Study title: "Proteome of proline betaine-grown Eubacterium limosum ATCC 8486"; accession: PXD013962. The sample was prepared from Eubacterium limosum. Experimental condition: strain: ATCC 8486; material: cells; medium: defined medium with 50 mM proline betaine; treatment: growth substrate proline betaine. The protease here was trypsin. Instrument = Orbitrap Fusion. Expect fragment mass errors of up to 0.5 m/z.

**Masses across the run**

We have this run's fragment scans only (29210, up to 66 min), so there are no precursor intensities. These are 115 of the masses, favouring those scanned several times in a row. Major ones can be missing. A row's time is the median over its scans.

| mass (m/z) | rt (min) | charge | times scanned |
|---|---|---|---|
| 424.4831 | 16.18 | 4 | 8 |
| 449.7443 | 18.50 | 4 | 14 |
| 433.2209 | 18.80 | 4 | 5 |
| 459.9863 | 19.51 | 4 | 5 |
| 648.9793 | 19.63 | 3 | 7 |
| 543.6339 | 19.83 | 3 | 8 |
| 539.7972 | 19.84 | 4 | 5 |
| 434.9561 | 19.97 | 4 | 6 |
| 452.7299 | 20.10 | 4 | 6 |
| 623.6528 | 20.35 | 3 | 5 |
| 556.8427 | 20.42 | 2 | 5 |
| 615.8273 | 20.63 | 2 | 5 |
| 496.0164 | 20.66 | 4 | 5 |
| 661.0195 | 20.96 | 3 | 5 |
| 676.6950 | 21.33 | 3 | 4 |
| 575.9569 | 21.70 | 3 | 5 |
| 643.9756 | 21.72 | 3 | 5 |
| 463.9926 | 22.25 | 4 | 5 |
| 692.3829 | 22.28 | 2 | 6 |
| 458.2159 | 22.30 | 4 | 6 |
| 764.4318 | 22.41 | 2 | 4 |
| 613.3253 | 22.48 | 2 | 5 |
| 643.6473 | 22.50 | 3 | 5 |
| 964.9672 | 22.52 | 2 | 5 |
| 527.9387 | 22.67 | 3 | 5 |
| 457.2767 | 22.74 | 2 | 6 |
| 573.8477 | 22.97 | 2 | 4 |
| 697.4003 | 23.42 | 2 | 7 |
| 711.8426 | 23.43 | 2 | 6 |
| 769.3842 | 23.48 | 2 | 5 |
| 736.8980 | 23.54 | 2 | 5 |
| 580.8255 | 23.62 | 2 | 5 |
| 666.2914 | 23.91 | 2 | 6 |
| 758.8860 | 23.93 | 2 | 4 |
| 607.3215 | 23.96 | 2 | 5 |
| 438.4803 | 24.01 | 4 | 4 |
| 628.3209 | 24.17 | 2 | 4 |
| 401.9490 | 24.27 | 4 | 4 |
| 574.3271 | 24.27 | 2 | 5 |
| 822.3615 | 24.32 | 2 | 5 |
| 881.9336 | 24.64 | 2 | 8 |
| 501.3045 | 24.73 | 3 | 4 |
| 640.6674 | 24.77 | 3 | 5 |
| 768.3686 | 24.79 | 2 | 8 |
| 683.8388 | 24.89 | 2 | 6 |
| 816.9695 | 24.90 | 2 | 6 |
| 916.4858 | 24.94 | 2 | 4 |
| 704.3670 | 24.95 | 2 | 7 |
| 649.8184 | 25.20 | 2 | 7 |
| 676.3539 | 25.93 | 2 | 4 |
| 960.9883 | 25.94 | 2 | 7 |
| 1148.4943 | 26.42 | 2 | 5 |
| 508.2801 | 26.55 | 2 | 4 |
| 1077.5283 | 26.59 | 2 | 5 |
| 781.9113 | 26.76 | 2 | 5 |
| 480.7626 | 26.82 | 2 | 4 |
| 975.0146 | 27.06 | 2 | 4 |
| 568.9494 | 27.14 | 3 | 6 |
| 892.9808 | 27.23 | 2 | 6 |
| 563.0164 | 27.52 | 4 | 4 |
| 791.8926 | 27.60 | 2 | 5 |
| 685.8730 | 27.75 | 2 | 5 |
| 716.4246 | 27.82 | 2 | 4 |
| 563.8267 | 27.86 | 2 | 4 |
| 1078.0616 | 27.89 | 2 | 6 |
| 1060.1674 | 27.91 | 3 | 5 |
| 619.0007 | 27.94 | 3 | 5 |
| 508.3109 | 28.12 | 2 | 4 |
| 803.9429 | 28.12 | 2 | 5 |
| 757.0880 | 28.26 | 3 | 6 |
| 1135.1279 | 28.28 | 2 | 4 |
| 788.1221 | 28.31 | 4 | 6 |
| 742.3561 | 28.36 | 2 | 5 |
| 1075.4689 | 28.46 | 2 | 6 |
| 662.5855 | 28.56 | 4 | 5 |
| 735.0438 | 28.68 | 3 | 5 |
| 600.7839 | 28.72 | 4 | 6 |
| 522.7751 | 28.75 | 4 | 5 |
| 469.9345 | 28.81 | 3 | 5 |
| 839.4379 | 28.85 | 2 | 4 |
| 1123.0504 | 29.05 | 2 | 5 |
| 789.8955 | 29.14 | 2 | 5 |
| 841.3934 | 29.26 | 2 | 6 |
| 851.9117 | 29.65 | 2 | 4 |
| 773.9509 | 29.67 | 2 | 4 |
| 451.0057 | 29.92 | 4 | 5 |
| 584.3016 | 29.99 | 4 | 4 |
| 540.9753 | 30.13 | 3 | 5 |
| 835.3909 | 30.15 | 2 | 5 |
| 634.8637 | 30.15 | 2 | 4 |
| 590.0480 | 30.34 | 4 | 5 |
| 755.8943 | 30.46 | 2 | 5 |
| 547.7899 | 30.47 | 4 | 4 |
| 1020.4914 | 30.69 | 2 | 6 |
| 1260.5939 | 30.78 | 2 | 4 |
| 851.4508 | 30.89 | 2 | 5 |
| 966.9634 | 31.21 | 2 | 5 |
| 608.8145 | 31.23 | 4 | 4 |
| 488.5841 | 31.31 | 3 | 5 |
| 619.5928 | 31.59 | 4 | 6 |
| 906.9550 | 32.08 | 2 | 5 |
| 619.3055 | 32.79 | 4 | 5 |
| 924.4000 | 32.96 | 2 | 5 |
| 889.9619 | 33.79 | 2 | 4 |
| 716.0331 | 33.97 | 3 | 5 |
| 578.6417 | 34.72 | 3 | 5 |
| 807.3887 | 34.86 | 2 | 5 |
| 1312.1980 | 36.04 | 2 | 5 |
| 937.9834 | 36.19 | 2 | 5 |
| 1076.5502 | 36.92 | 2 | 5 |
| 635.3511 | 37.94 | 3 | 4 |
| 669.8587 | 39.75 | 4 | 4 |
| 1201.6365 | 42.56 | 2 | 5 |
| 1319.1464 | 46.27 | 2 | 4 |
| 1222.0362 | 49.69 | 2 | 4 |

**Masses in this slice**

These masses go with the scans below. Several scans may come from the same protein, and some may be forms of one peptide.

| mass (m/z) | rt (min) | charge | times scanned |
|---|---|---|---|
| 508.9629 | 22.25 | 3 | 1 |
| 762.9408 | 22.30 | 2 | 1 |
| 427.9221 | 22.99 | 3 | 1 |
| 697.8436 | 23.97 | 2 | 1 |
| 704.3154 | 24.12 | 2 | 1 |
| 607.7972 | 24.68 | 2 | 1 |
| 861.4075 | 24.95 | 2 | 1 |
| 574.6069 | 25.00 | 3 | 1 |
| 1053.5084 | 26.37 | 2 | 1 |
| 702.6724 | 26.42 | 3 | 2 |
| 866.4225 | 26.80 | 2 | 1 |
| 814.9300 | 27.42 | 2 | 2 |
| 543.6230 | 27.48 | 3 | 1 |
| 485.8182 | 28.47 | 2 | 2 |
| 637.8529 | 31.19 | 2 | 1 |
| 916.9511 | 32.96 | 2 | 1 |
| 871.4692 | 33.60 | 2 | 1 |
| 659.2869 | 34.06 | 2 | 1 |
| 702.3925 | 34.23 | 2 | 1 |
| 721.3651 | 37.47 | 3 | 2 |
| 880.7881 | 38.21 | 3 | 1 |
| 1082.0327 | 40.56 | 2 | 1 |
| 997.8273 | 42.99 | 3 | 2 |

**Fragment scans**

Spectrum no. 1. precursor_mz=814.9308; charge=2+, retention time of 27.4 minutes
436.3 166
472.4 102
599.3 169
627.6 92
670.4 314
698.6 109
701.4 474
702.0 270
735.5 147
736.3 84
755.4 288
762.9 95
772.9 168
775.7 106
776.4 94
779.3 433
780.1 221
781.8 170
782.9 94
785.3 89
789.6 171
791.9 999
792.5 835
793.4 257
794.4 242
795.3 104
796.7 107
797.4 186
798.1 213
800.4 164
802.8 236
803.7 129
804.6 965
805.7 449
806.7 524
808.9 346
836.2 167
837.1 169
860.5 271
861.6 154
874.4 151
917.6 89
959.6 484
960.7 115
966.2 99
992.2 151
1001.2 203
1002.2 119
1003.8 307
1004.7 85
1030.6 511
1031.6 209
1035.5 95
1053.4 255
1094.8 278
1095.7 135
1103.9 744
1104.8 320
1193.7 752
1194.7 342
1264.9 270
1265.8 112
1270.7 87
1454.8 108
Peptide call: INHAYAFGGPELAIR (0.99)
Peak annotations:
y11 1193.7
y10 1030.6
y9 959.6
y13^2 701.4
y11 M+1 1194.7
b6 670.4
y7 755.4
y12 1264.9
y10 M+1 1031.6
b5 599.3
b4 436.3
b7-NH3 800.4
b8 874.4
y9 M+1 960.7
y12 M+1 1265.8
y6 698.6
b14 1454.8
y4 472.4
b12 1270.7

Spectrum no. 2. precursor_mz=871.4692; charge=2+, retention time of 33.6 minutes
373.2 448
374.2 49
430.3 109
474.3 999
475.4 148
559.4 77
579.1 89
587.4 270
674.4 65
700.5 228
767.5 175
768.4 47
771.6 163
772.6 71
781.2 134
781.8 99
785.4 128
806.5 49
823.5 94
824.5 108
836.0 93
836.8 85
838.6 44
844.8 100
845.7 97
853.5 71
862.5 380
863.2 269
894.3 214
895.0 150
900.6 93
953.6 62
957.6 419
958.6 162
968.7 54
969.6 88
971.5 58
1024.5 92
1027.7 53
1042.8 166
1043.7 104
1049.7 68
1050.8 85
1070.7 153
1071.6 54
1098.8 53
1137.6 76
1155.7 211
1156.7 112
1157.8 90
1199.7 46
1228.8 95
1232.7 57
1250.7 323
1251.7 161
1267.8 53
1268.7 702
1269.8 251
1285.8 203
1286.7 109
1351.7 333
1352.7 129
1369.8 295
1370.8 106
Peptide call: VDELGGTLGEALLTPTR (0.99)
Peak annotations:
y4 474.3
b13 1268.7
y3 373.2
y9 957.6
precursor-H2O^2 862.5
b14-H2O 1351.7
b13-H2O 1250.7
b14 1369.8
y5 587.4
b13 M+1 1269.8
y6 700.5
b12 1155.7
y13 1285.8
b8-H2O 767.5
y7 771.6
y9 M+1 958.6
b13-H2O M+1 1251.7
y10 1070.7
y4 M+1 475.4
b14-H2O M+1 1352.7
b8 785.4
b12 M+1 1156.7
y13 M+1 1286.7
b9-H2O 824.5
b14 M+1 1370.8
y12 1228.8
y8 900.6
b11-H2O 1024.5
b12-H2O 1137.6
y7 M+1 772.6
b10-H2O 953.6
b10 971.5
y10 M+1 1071.6
y13-H2O 1267.8
y3 M+1 374.2
b8-H2O M+1 768.4

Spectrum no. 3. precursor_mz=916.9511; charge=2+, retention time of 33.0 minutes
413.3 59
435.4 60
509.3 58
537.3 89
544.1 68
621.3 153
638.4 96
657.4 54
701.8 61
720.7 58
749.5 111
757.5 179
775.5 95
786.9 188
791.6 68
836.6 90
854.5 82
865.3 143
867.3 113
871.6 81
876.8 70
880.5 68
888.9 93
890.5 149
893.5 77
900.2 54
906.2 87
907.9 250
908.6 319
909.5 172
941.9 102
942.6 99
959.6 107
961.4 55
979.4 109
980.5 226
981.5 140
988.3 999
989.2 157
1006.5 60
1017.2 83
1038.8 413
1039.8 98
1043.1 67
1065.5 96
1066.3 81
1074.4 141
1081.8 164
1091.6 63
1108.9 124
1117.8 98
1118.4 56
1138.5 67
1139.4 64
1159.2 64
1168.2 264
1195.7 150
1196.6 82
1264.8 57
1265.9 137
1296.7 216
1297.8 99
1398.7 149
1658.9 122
Peptide call: LFYITNTAC(cam)QGEFLR (0.99)
Peak annotations:
precursor-H2O^2 907.9
y8 980.5
y11 1296.7
y13^2 786.9
y7 909.5
y5 621.3
y10 1195.7
b12 1398.7
y8 M+1 981.5
b14 1658.9
y6 749.5
y11 M+1 1297.8
b5 638.4
b7-NH3 836.6
b4 537.3
y10 M+1 1196.6
y3 435.4
a4 509.3

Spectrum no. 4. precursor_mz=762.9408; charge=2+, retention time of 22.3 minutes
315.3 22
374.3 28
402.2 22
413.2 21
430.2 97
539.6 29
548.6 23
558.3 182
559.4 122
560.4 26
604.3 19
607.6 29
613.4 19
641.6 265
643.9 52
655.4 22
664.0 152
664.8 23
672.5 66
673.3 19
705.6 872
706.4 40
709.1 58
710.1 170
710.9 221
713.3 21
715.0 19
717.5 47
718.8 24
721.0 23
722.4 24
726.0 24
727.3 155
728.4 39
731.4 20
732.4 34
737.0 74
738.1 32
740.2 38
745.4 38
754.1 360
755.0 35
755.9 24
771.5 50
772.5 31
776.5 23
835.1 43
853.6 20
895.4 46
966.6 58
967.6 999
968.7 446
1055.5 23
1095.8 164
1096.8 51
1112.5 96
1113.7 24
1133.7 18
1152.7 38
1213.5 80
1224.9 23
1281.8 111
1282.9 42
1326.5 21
Peptide call: DKGEKPVVLGEVVR (0.99)
Peak annotations:
y9 967.6
y13^2 705.6
y9 M+1 968.7
precursor-H2O^2 754.1
y12^2 641.6
b5 558.3
y10 1095.8
y5 559.4
y12 1281.8
b4 430.2
y6 672.5
b9 966.6
y10 M+1 1096.8
y7 771.5
y12 M+1 1282.9
b11 1152.7
y7 M+1 772.5
y5 M+1 560.4
y11 1224.9
y10^2 548.6
a4 402.2
b4-NH3 413.2
y6 M+1 673.3

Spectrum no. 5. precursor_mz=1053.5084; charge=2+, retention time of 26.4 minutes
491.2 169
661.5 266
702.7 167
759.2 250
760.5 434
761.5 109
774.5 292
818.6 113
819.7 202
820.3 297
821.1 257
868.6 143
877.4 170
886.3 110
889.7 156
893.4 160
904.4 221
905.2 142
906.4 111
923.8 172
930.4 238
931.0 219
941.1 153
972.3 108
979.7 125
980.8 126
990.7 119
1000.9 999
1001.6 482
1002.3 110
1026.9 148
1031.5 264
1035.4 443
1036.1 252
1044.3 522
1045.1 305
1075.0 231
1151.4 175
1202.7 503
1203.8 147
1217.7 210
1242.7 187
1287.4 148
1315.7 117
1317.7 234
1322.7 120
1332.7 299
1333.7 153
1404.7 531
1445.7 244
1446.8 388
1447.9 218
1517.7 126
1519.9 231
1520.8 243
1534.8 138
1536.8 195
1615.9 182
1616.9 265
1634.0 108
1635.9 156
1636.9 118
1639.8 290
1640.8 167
Peptide call: MDKVDISDNAQDLGITENK (0.99)
Peak annotations:
y13 1404.7
precursor-H2O^2 1044.3
y11 1202.7
b9-NH3 1001.6
b12 1332.7
y7 774.5
y6 661.5
b13 1445.7
y12 1317.7
b8 904.4
b11 1217.7
b15 1615.9
y4 491.2
b12 M+1 1333.7
y11 M+1 1203.8
b8 M+1 905.2
y14 1517.7
b12-NH3 1315.7

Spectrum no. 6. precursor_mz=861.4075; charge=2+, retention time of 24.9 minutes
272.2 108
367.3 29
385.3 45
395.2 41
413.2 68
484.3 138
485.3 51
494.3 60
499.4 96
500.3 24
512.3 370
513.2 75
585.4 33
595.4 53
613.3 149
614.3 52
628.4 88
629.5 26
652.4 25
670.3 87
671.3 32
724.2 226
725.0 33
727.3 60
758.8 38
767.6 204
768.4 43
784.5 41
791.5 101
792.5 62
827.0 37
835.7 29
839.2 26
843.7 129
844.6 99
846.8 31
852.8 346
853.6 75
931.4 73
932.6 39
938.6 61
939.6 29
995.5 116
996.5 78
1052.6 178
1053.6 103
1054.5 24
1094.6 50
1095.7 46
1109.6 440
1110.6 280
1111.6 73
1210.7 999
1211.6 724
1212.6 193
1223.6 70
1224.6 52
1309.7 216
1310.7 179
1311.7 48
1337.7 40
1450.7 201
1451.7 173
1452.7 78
Peptide call: GMSHVTGGGFYENIPR (0.99)
Peak annotations:
y11 1210.7
y11 M+1 1211.6
y10 1109.6
b5 512.3
precursor-H2O^2 852.8
y10 M+1 1110.6
y13^2 724.2
y12 1309.7
y14^2 767.6
b14 1450.7
y12 M+1 1310.7
y9 1052.6
b14 M+1 1451.7
b6 613.3
a5 484.3
y8 995.5
y2 272.2
y9 M+1 1053.6
y6 791.5
y4 499.4
y5 628.4
b7 670.3
y8 M+1 996.5
b5 M+1 513.2
b10 931.4
b12 1223.6
b4 413.2
y6 M+1 792.5
y7 938.6
b8 727.3
b5-H2O 494.3
b6-H2O 595.4
b12 M+1 1224.6
b6 M+1 614.3
b11 1094.6
b4-H2O 395.2
b9 784.5
b13 1337.7
b10 M+1 932.6
a6 585.4
b7 M+1 671.3
y3-H2O 367.3
y7 M+1 939.6
y5 M+1 629.5
b7-H2O 652.4
y4 M+1 500.3

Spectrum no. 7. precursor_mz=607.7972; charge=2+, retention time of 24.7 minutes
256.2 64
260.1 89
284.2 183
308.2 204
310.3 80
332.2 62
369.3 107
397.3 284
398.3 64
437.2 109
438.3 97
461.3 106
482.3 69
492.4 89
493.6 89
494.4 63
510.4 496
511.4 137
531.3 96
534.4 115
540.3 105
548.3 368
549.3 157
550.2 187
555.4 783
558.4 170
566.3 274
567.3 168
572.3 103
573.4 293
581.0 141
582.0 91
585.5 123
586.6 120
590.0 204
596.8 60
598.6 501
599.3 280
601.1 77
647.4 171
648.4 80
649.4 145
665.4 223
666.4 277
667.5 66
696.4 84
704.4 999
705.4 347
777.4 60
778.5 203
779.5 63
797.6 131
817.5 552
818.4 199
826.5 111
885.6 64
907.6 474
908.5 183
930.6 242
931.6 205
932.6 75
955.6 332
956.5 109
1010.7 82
Peptide call: FC(cam)ELVQQYK (0.99)
Peak annotations:
precursor-H2O^2 598.6
y7 907.6
y4 566.3
y5 665.4
b2 308.2
y6 778.5
b4 550.2
y7 M+1 908.5
b5 649.4
y8^2 534.4
b3 437.2
y3 438.3
y2 310.3
y6 M+1 779.5
b6 777.4

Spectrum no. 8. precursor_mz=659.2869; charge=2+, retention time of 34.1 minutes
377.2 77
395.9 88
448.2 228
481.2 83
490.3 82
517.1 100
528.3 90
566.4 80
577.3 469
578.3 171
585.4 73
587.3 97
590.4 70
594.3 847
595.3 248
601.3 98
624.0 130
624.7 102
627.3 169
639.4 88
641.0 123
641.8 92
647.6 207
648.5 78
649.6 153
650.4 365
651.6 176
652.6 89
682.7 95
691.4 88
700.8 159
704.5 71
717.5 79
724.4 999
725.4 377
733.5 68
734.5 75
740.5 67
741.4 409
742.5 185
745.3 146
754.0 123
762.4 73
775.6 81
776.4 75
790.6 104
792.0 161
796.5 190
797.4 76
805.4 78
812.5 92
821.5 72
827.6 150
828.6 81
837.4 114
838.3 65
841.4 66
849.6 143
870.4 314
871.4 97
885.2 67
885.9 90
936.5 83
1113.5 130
Peptide call: MDAYIFEDQSV (0.99)
Peak annotations:
y6 724.4
b5 594.3
y5 577.3
b6 741.4
y6 M+1 725.4
precursor-H2O^2 650.4
b7 870.4
b5 M+1 595.3
y4 448.2
b6 M+1 742.5
y5 M+1 578.3
b9 1113.5
y7 837.4
b7 M+1 871.4
b4 481.2
y7 M+1 838.3

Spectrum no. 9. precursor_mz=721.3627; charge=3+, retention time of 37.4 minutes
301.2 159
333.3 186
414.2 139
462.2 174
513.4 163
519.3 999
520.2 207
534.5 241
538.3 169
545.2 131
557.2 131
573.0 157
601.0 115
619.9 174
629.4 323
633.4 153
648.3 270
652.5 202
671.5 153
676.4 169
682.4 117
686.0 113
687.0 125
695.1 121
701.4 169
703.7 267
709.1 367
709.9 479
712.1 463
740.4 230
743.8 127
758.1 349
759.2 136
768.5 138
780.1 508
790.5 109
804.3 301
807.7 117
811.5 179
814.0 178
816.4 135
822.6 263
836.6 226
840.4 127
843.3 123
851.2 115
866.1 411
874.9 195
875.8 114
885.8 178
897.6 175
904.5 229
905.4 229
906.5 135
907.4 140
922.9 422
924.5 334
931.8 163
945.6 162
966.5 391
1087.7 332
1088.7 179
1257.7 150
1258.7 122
Peptide call: NGEIVNIALYGIDAAEGETGR (0.99)
Peak annotations:
y5 519.3
y14^2 712.1
y17-H2O^2 866.1
b19^2 966.5
b15^2 758.1
b9 924.5
b10 1087.7
b12^2 629.4
y6 648.3
b16^2 822.6
b7 740.4
y5 M+1 520.2
y17^2 874.9
y3 333.3
b8 811.5
b10 M+1 1088.7
y12^2 619.9
y4 462.2
y11^2 538.3
y13^2 676.4
b5 513.4
y18^2 931.8
b3 301.2
b11^2 573.0
b12 1257.7
b4 414.2
y15^2 768.5
b13^2 687.0
b12 M+1 1258.7
b17^2 851.2
y8 790.5

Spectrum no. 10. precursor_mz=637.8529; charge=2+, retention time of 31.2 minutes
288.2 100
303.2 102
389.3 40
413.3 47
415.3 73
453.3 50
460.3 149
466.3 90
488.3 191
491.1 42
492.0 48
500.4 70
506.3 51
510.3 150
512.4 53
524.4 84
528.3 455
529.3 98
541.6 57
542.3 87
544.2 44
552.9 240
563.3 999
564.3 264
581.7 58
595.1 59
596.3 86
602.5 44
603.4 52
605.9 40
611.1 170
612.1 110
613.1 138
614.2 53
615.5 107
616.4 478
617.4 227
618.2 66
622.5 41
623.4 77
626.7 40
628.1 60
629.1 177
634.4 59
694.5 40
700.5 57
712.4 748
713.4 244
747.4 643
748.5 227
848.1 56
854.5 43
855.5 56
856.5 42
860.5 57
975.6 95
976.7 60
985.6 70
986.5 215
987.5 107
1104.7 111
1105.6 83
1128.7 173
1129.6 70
Peptide call: AVEDLLAPYGVK (0.99)
Peak annotations:
y5 563.3
b7 712.4
y7 747.4
b5 528.3
y5 M+1 564.3
b7 M+1 713.4
y10^2 552.9
y7 M+1 748.5
y9^2 488.3
precursor-H2O^2 629.1
b11 1128.7
b5-H2O 510.3
y10 1104.7
y3 303.2
b5 M+1 529.3
y9 975.6
y4 466.3
y10 M+1 1105.6
b6-H2O 623.4
b4 415.3
b11 M+1 1129.6
a5 500.4
y9 M+1 976.7
y6 634.4
y8 860.5
y11^2 602.5
b7-H2O 694.5

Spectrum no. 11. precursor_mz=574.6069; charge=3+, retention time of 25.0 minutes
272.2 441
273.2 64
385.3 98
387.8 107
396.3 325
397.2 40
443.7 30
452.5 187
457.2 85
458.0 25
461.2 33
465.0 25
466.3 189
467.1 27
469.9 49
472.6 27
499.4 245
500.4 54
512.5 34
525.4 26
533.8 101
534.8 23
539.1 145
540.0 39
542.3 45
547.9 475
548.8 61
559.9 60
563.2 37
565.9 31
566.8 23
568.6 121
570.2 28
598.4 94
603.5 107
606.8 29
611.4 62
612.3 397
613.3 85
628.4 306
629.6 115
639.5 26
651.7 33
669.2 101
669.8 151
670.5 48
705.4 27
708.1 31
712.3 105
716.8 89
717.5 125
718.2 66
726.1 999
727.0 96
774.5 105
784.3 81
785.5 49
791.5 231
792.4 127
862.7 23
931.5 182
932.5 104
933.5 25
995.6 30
The same neutral mass as scan 6, at another charge and at about the same time. The peaks in common include scan 6's b9, b10, y2, y4, y5, y6 and y8.
Peptide call: GMSHVTGGGFYENIPR (0.99)
Peak annotations:
b14^2 726.1
b11^2 547.9
y2 272.2
b12^2 612.3
y6^2 396.3
y5 628.4
y4 499.4
y6 791.5
b10^2 466.3
b10 931.5
y6 M+1 792.4
precursor-H2O^3 568.6
y5 M+1 629.6
b12-H2O^2 603.5
b15^2 or y6-NH3 774.5
b10 M+1 932.5
y3 385.3
b10-H2O^2 457.2
b9 784.3
y5-NH3 611.4
y4 M+1 500.4
b9 M+1 785.5
y7^2 469.9
y8 995.6

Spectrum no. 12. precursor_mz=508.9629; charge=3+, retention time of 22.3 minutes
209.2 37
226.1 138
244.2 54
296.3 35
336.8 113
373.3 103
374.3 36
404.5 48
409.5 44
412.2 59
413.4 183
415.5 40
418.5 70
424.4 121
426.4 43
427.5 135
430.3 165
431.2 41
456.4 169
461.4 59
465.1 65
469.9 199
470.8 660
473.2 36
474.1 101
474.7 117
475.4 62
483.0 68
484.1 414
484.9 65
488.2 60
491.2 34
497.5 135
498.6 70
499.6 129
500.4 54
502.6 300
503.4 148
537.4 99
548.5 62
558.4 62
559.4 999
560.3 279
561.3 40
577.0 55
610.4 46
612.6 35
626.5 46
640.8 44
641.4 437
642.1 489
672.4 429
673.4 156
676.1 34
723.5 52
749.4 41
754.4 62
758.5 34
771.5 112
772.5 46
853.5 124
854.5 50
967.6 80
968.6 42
The same neutral mass as scan 4, in a different charge state and at about the same time. Shared peaks include scan 4's b4, b5, y5, y6, y7, y9, y10^2 and y12^2.
Peptide call: DKGEKPVVLGEVVR (0.99)
Peak annotations:
y5 559.4
y13^3 470.8
y12^2 641.4
y6 672.4
b9^2 484.1
y5 M+1 560.3
b4 430.3
y6 M+1 673.4
b2-H2O 226.1
b8 853.5
y6^2 336.8
y7 771.5
y3 373.3
y9 967.6
b7 754.4
b5 558.4
y10^2 548.5
b4-H2O 412.2
b11^2 577.0
b2 244.2
b8 M+1 854.5
y7 M+1 772.5
b12^2 626.5
y9 M+1 968.6
b4 M+1 431.2
y3 M+1 374.3
b13^2 676.1

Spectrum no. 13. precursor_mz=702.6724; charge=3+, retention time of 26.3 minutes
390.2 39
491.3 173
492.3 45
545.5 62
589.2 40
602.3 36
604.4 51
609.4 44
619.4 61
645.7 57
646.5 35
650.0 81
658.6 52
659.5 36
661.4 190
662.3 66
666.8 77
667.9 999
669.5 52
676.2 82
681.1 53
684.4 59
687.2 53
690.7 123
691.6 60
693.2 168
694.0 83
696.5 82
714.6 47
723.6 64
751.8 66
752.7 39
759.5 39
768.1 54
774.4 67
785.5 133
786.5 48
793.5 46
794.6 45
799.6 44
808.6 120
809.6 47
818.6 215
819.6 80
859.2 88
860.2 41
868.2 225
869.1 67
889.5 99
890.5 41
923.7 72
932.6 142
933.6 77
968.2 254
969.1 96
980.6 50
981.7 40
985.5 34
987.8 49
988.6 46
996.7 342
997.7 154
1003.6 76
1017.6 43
Same neutral mass as scan 5, in a different charge state and at about the same time. The peaks in common include scan 5's y4, y6 and y7.
Peptide call: MDKVDISDNAQDLGITENK (0.99)
Peak annotations:
y6 661.4
y4 491.3
b15^2 808.6
y8 889.5
b16^2 859.2
y7 774.4
y6 M+1 662.3
b6-H2O 684.4
y5 604.4
y4 M+1 492.3
y9 1017.6
y8 M+1 890.5
b5 589.2
y3 390.2
y14^2 759.5

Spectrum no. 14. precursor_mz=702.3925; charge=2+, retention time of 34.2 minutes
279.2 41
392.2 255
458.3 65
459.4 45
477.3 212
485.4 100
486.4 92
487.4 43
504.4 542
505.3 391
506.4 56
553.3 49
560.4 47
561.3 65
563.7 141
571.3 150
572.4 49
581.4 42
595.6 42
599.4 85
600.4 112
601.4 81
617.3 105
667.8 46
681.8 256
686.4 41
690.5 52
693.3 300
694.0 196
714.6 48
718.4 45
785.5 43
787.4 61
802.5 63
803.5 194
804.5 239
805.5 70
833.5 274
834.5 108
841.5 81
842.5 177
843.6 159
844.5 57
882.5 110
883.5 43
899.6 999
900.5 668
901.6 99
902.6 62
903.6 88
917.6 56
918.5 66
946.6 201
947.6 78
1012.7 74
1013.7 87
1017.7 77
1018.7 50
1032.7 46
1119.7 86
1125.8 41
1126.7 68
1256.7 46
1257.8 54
Peptide call: VDTAAIDTLPIFK (0.99)
Peak annotations:
y4 504.4
precursor-H2O^2 693.3
y7 833.5
y8 946.6
b6 571.3
y5-NH3 600.4
b9-H2O 882.5
y7 M+1 834.5
y5-H2O 599.4
y8 M+1 947.6
y9 1017.7
b5 458.3
b8 787.4
b12 1257.8
y9 M+1 1018.7
b6-H2O 553.3
b6 M+1 572.4
y6 718.4
y11^2 595.6
b7 686.4

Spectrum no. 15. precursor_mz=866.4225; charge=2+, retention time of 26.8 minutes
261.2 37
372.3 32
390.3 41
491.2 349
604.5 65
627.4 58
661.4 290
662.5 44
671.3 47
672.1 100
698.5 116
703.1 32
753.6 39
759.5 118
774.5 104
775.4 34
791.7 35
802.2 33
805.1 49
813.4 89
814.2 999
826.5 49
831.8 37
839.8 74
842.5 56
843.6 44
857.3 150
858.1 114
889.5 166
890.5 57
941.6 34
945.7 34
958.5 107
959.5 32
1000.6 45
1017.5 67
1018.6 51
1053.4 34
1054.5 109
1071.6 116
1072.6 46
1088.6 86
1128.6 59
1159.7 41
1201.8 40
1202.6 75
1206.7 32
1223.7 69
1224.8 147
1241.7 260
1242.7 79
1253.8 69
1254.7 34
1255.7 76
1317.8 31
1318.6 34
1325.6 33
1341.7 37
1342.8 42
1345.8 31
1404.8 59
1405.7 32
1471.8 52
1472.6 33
Against scan 13, the neutral mass is about 374.16 Da lighter. The peaks in common include scan 13's y3, y4, y5, y6, y7, y8, y9 and y14^2.
Peptide call: VDISDNAQDLGITENK (0.99)
Peak annotations:
y4 491.2
y6 661.4
b12 1241.7
y8 889.5
precursor-H2O^2 857.3
y14^2 759.5
b7-NH3 698.5
b10 1071.6
b10-NH3 1054.5
b9 958.5
y7 774.5
y10 1088.6
b12 M+1 1242.7
y11 1202.6
b12-H2O 1223.7
y9 1017.5
y5 604.5
b11 1128.6
y13 1404.8
b6-NH3 627.4
y8 M+1 890.5
b14 1471.8
y9 M+1 1018.6
b8-NH3 826.5
b10 M+1 1072.6
y9-NH3 1000.6
y6 M+1 662.5
b13 1342.8
y3 390.3
y2 261.2
y7 M+1 775.4
b13-NH3 1325.6
b14 M+1 1472.6
b9 M+1 959.5
y13 M+1 1405.7
y3-H2O 372.3
y13^2 703.1
y12 1317.8

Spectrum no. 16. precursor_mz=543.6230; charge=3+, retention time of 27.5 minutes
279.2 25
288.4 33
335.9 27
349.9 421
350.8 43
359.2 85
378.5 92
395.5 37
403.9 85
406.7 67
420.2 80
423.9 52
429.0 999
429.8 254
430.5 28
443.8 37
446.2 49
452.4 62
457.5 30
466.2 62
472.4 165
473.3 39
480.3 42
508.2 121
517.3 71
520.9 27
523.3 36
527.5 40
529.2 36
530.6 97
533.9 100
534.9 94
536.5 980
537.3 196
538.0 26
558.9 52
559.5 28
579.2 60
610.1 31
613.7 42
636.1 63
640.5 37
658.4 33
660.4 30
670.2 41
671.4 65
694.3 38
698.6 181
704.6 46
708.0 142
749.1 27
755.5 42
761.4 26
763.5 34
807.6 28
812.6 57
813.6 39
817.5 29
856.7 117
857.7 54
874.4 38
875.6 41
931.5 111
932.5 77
Same neutral mass as scan 1, in a different charge state and at about the same time. The peaks in common include scan 1's b8, y4, y6 and y7.
Peptide call: INHAYAFGGPELAIR (0.99)
Peak annotations:
b8-H2O^2 429.0
y6^2 349.9
y6 698.6
y4 472.4
b9 931.5
y7^2 378.5
y3 359.2
b9 M+1 932.5
y8 812.6
y9^2 480.3
y7 755.5
y4 M+1 473.3
y8 M+1 813.6
b8 874.4
y2 288.4
b7 817.5

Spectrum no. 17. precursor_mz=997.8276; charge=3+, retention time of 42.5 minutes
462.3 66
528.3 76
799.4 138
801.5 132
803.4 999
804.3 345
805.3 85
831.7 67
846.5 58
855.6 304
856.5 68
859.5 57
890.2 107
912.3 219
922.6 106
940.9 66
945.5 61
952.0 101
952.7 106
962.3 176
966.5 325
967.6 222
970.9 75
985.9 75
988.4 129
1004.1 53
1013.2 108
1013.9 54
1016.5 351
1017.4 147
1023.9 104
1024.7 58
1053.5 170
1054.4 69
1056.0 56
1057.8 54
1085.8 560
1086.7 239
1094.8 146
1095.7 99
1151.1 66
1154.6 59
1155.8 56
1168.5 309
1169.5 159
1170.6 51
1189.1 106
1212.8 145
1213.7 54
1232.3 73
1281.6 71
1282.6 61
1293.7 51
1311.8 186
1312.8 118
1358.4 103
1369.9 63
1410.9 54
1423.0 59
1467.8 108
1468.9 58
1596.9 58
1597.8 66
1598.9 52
Peptide call: none found

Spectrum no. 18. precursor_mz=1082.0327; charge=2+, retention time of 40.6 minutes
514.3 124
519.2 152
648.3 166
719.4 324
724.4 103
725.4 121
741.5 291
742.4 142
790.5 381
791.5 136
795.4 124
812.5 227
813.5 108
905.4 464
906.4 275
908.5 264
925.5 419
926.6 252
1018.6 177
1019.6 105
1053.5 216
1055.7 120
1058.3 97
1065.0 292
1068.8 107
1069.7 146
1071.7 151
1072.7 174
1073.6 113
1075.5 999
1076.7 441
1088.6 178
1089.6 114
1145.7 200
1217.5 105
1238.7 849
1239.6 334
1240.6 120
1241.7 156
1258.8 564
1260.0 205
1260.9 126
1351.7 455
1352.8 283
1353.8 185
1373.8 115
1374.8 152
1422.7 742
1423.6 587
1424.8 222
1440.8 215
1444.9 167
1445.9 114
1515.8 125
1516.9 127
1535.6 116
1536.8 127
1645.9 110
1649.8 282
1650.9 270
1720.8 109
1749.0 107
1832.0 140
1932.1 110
Relative to scan 9, this peptide measures about 0.98 Da heavier. Recurring here: scan 9's y5, y6 and y8.
Peptide call: N(deam)GEIVNIALYGIDAAEGETGR (0.85)
Peak annotations:
y11 1075.5
y12 1238.7
y14 1422.7
y14 M+1 1423.6
b12 1258.8
y9 905.4
y13 1351.7
y11 M+1 1076.7
b9 925.5
y8 790.5
y12 M+1 1239.6
y7 719.4
b7 741.5
y13 M+1 1352.8
y16 1649.8
y9 M+1 906.4
y16 M+1 1650.9
b9-NH3 908.5
b9 M+1 926.6
b8 812.5
b12 M+1 1260.0
b11 1145.7
b10 1088.6
y10 1018.6
b14 1444.9
y6 648.3
b12-NH3 1241.7
y5 519.2
b7 M+1 742.4
y8 M+1 791.5
b15 M+1 1516.9
b15 1515.8
b8-NH3 795.4
b5 514.3
b13 1373.8
b14 M+1 1445.9
b10 M+1 1089.6
b19 1932.1
b8 M+1 813.5
y17 1749.0
y10 M+1 1019.6
b7-NH3 724.4

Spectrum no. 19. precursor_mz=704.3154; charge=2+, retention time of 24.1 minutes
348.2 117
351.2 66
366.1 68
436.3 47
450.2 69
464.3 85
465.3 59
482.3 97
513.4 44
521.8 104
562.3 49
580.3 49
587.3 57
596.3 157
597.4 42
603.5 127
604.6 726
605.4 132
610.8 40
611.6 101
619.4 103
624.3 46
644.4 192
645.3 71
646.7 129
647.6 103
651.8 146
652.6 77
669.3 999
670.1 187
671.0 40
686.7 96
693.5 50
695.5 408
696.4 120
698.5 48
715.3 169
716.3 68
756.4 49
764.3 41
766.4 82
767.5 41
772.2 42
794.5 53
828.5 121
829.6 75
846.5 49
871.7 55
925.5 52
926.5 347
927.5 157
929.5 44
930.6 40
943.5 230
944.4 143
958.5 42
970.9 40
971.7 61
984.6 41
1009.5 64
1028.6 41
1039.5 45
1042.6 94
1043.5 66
Peptide call: DSYVDIAGHGMDK (0.99)
Peak annotations:
precursor-H2O^2 695.5
y9-NH3 926.5
y9 943.5
y6 644.4
y7 715.3
y9-NH3 M+1 927.5
y9 M+1 944.4
y11^2 603.5
y8 828.5
b3-H2O 348.2
y10^2 521.8
y10 1042.6
y8 M+1 829.6
y6 M+1 645.3
y4 450.2
b3 366.1
y7 M+1 716.3
y10 M+1 1043.5
y5 587.3
y9-H2O 925.5
b6 693.5
b5 580.3
b5-H2O 562.3
b9 958.5
b7 764.3

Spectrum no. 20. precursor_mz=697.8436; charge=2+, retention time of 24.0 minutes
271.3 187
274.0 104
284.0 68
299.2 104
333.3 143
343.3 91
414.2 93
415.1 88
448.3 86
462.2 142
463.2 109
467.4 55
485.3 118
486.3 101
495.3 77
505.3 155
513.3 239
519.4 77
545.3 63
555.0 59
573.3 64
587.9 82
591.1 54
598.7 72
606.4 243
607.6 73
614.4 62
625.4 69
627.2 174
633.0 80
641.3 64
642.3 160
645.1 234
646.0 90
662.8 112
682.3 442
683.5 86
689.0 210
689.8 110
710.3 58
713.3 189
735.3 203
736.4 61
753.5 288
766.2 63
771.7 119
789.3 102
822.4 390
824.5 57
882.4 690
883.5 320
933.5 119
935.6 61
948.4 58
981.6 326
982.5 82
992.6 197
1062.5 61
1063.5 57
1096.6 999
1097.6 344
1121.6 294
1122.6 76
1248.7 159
Peptide call: AAGVDVEAGYESVK (0.99)
Peak annotations:
y10 1096.6
y8 882.4
y6 682.3
y10 M+1 1097.6
y9 981.6
y8 M+1 883.5
y7 753.5
b6 513.3
precursor-H2O^2 689.0
y7-H2O 735.3
b8 713.3
a4 271.3
y12^2 627.2
b7 642.3
b13 1248.7
y3 333.3
y4 462.2
b10 933.5
a6 485.3
b4 299.2
b5 414.2
y6 M+1 683.5
y9 M+1 982.5
b6-H2O 495.3
y11^2 598.7
y5 625.4
a7 614.4
b11 1062.5

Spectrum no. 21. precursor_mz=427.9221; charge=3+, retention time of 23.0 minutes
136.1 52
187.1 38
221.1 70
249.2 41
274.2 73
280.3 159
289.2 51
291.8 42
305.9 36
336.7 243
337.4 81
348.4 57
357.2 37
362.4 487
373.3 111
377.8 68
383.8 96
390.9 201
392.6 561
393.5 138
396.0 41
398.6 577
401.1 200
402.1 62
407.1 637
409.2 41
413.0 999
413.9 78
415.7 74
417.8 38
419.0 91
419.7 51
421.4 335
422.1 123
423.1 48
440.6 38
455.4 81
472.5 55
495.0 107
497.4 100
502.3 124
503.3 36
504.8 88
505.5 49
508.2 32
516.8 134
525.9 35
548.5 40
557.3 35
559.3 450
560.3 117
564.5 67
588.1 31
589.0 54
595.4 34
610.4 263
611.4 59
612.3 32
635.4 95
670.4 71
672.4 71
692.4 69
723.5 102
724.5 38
Against scan 12, the neutral mass is about 243.12 Da lighter. Recurring here: that scan's y3, y5, y6, y6^2 and y10^2. Shifted by that mass, divided by the ion's charge: that scan's b4 to 187.1 (b2 here), b8 to 610.4 (b6 here), b9^2 to 362.4 (b7^2 here), b11^2 to 455.4 (b9^2 here), b12^2 to 504.8 (b10^2 here).
Peptide call: GEKPVVLGEVVR (0.99)
Peak annotations:
b7^2 362.4
y5 559.3
b6 610.4
y6^2 336.7
b8^2 390.9
y5^2 280.3
y4 502.3
precursor-H2O^3 422.1
y5 M+1 560.3
y3 373.3
b7 723.5
b10^2 504.8
b9^2 455.4
y2 274.2
y6 672.4
b6 M+1 611.4
y10^2 548.5
b2 187.1
b7 M+1 724.5
y4 M+1 503.3

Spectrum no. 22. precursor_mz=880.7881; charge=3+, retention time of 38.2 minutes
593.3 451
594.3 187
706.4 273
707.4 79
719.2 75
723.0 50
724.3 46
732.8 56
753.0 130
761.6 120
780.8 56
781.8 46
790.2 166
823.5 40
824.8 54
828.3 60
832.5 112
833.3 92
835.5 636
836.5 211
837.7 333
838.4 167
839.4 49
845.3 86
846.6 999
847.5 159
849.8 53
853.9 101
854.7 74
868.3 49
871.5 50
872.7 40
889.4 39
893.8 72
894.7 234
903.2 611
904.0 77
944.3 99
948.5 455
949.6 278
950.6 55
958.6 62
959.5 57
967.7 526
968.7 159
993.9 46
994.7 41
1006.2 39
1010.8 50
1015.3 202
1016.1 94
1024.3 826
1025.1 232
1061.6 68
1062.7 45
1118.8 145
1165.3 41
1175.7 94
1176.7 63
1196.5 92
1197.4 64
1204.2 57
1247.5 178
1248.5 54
Peptide call: TFNQYVLSHLGGFGGLIELPEGYK at M+1 (0.99)
Peak annotations:
b16^2 846.6
b19^2 1024.3
y7 835.5
b17^2 903.2
b18^2 967.7
y8 948.5
y5 593.3
b16-H2O^2 837.7
y8 M+1 949.6
y6 706.4
y7 M+1 836.5
b19-H2O^2 1015.3
y5 M+1 594.3
b23^2 1247.5
b15^2 790.2
b14^2 761.6
y18^2 944.3
y11 1175.7
y22^2 1196.5
y6 M+1 707.4
y9 1061.6
y11 M+1 1176.7
b13^2 732.8
y9 M+1 1062.7

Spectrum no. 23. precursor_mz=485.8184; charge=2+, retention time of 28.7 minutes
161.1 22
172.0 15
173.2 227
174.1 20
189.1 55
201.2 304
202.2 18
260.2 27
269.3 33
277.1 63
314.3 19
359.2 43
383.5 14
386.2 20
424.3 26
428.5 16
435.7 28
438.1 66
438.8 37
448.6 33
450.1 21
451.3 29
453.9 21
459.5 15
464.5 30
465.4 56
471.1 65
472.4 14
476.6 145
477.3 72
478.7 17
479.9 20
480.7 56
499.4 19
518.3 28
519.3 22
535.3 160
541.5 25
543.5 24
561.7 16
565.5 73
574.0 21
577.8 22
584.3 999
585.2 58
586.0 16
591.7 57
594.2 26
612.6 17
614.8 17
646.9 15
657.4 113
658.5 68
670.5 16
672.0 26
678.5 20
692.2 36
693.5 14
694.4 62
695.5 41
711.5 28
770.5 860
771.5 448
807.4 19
Peptide call: TVLNALVIK (0.99)
Peak annotations:
y7 770.5
y7 M+1 771.5
b2 201.2
a2 173.2
precursor-H2O^2 476.6
y6 657.4
b7-NH3 694.4
y3 359.2
b7 711.5
y2 260.2
y5 543.5

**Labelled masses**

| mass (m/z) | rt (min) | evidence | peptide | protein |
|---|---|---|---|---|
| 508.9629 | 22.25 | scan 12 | DKGEKPVVLGEVVR | purM |
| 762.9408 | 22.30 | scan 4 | DKGEKPVVLGEVVR | purM |
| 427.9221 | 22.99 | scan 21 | GEKPVVLGEVVR | purM |
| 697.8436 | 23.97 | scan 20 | AAGVDVEAGYESVK | purM |
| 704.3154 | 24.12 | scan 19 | DSYVDIAGHGMDK | LytR family transcriptional regulator (A0AAC9QV65) |
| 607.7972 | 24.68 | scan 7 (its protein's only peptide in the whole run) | FC(cam)ELVQQYK | Nucleoid-associated protein (A0ABT5ULD2) (rests on one peptide) |
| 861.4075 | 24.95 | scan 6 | GMSHVTGGGFYENIPR | purM |
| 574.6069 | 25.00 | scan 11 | GMSHVTGGGFYENIPR | purM |
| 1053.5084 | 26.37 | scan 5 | MDKVDISDNAQDLGITENK | LytR family transcriptional regulator (A0AAC9QV65) |
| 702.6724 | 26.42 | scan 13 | MDKVDISDNAQDLGITENK | LytR family transcriptional regulator (A0AAC9QV65) |
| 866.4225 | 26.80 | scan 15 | VDISDNAQDLGITENK | LytR family transcriptional regulator (A0AAC9QV65) |
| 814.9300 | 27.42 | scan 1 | INHAYAFGGPELAIR | LytR family transcriptional regulator (A0AAC9QV65) |
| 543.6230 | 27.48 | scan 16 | INHAYAFGGPELAIR | LytR family transcriptional regulator (A0AAC9QV65) |
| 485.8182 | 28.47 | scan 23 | TVLNALVIK | LytR family transcriptional regulator (A0AAC9QV65) |
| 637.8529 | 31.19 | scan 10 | AVEDLLAPYGVK | purM |
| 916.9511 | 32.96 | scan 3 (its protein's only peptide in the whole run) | LFYITNTAC(cam)QGEFLR | TetR family transcriptional regulator (A0AAC9QRN5) (rests on one peptide) |
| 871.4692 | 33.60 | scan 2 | VDELGGTLGEALLTPTR | purM |
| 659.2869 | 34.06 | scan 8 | MDAYIFEDQSV | LytR family transcriptional regulator (A0AAC9QV65) |
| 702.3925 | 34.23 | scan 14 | VDTAAIDTLPIFK | purM |
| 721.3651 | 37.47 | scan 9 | NGEIVNIALYGIDAAEGETGR | LytR family transcriptional regulator (A0AAC9QV65) |
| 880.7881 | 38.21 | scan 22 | TFNQYVLSHLGGFGGLIELPEGYK at M+1 | purM |
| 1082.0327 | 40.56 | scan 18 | N(deam)GEIVNIALYGIDAAEGETGR | LytR family transcriptional regulator (A0AAC9QV65) |
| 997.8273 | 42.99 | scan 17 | not assigned | - |

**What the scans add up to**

- Scans 1, 5, 8, 9, 13, 15, 16, 18, 19 and 23: 7 peptides of LytR family transcriptional regulator (B2M23_14055, A0AAC9QV65). These scans cover residues 45-84, 108-135, 218-226 and 303-313 of its 313 residues.
- Scans 2, 4, 6, 10, 11, 12, 14, 20, 21 and 22: 8 peptides of Phosphoribosylformylglycinamidine cyclo-ligase (purM, A0AAC9QVI8). These scans cover residues 9-22, 31-54, 211-227, 232-259, 269-281 and 322-335 of its 342 residues.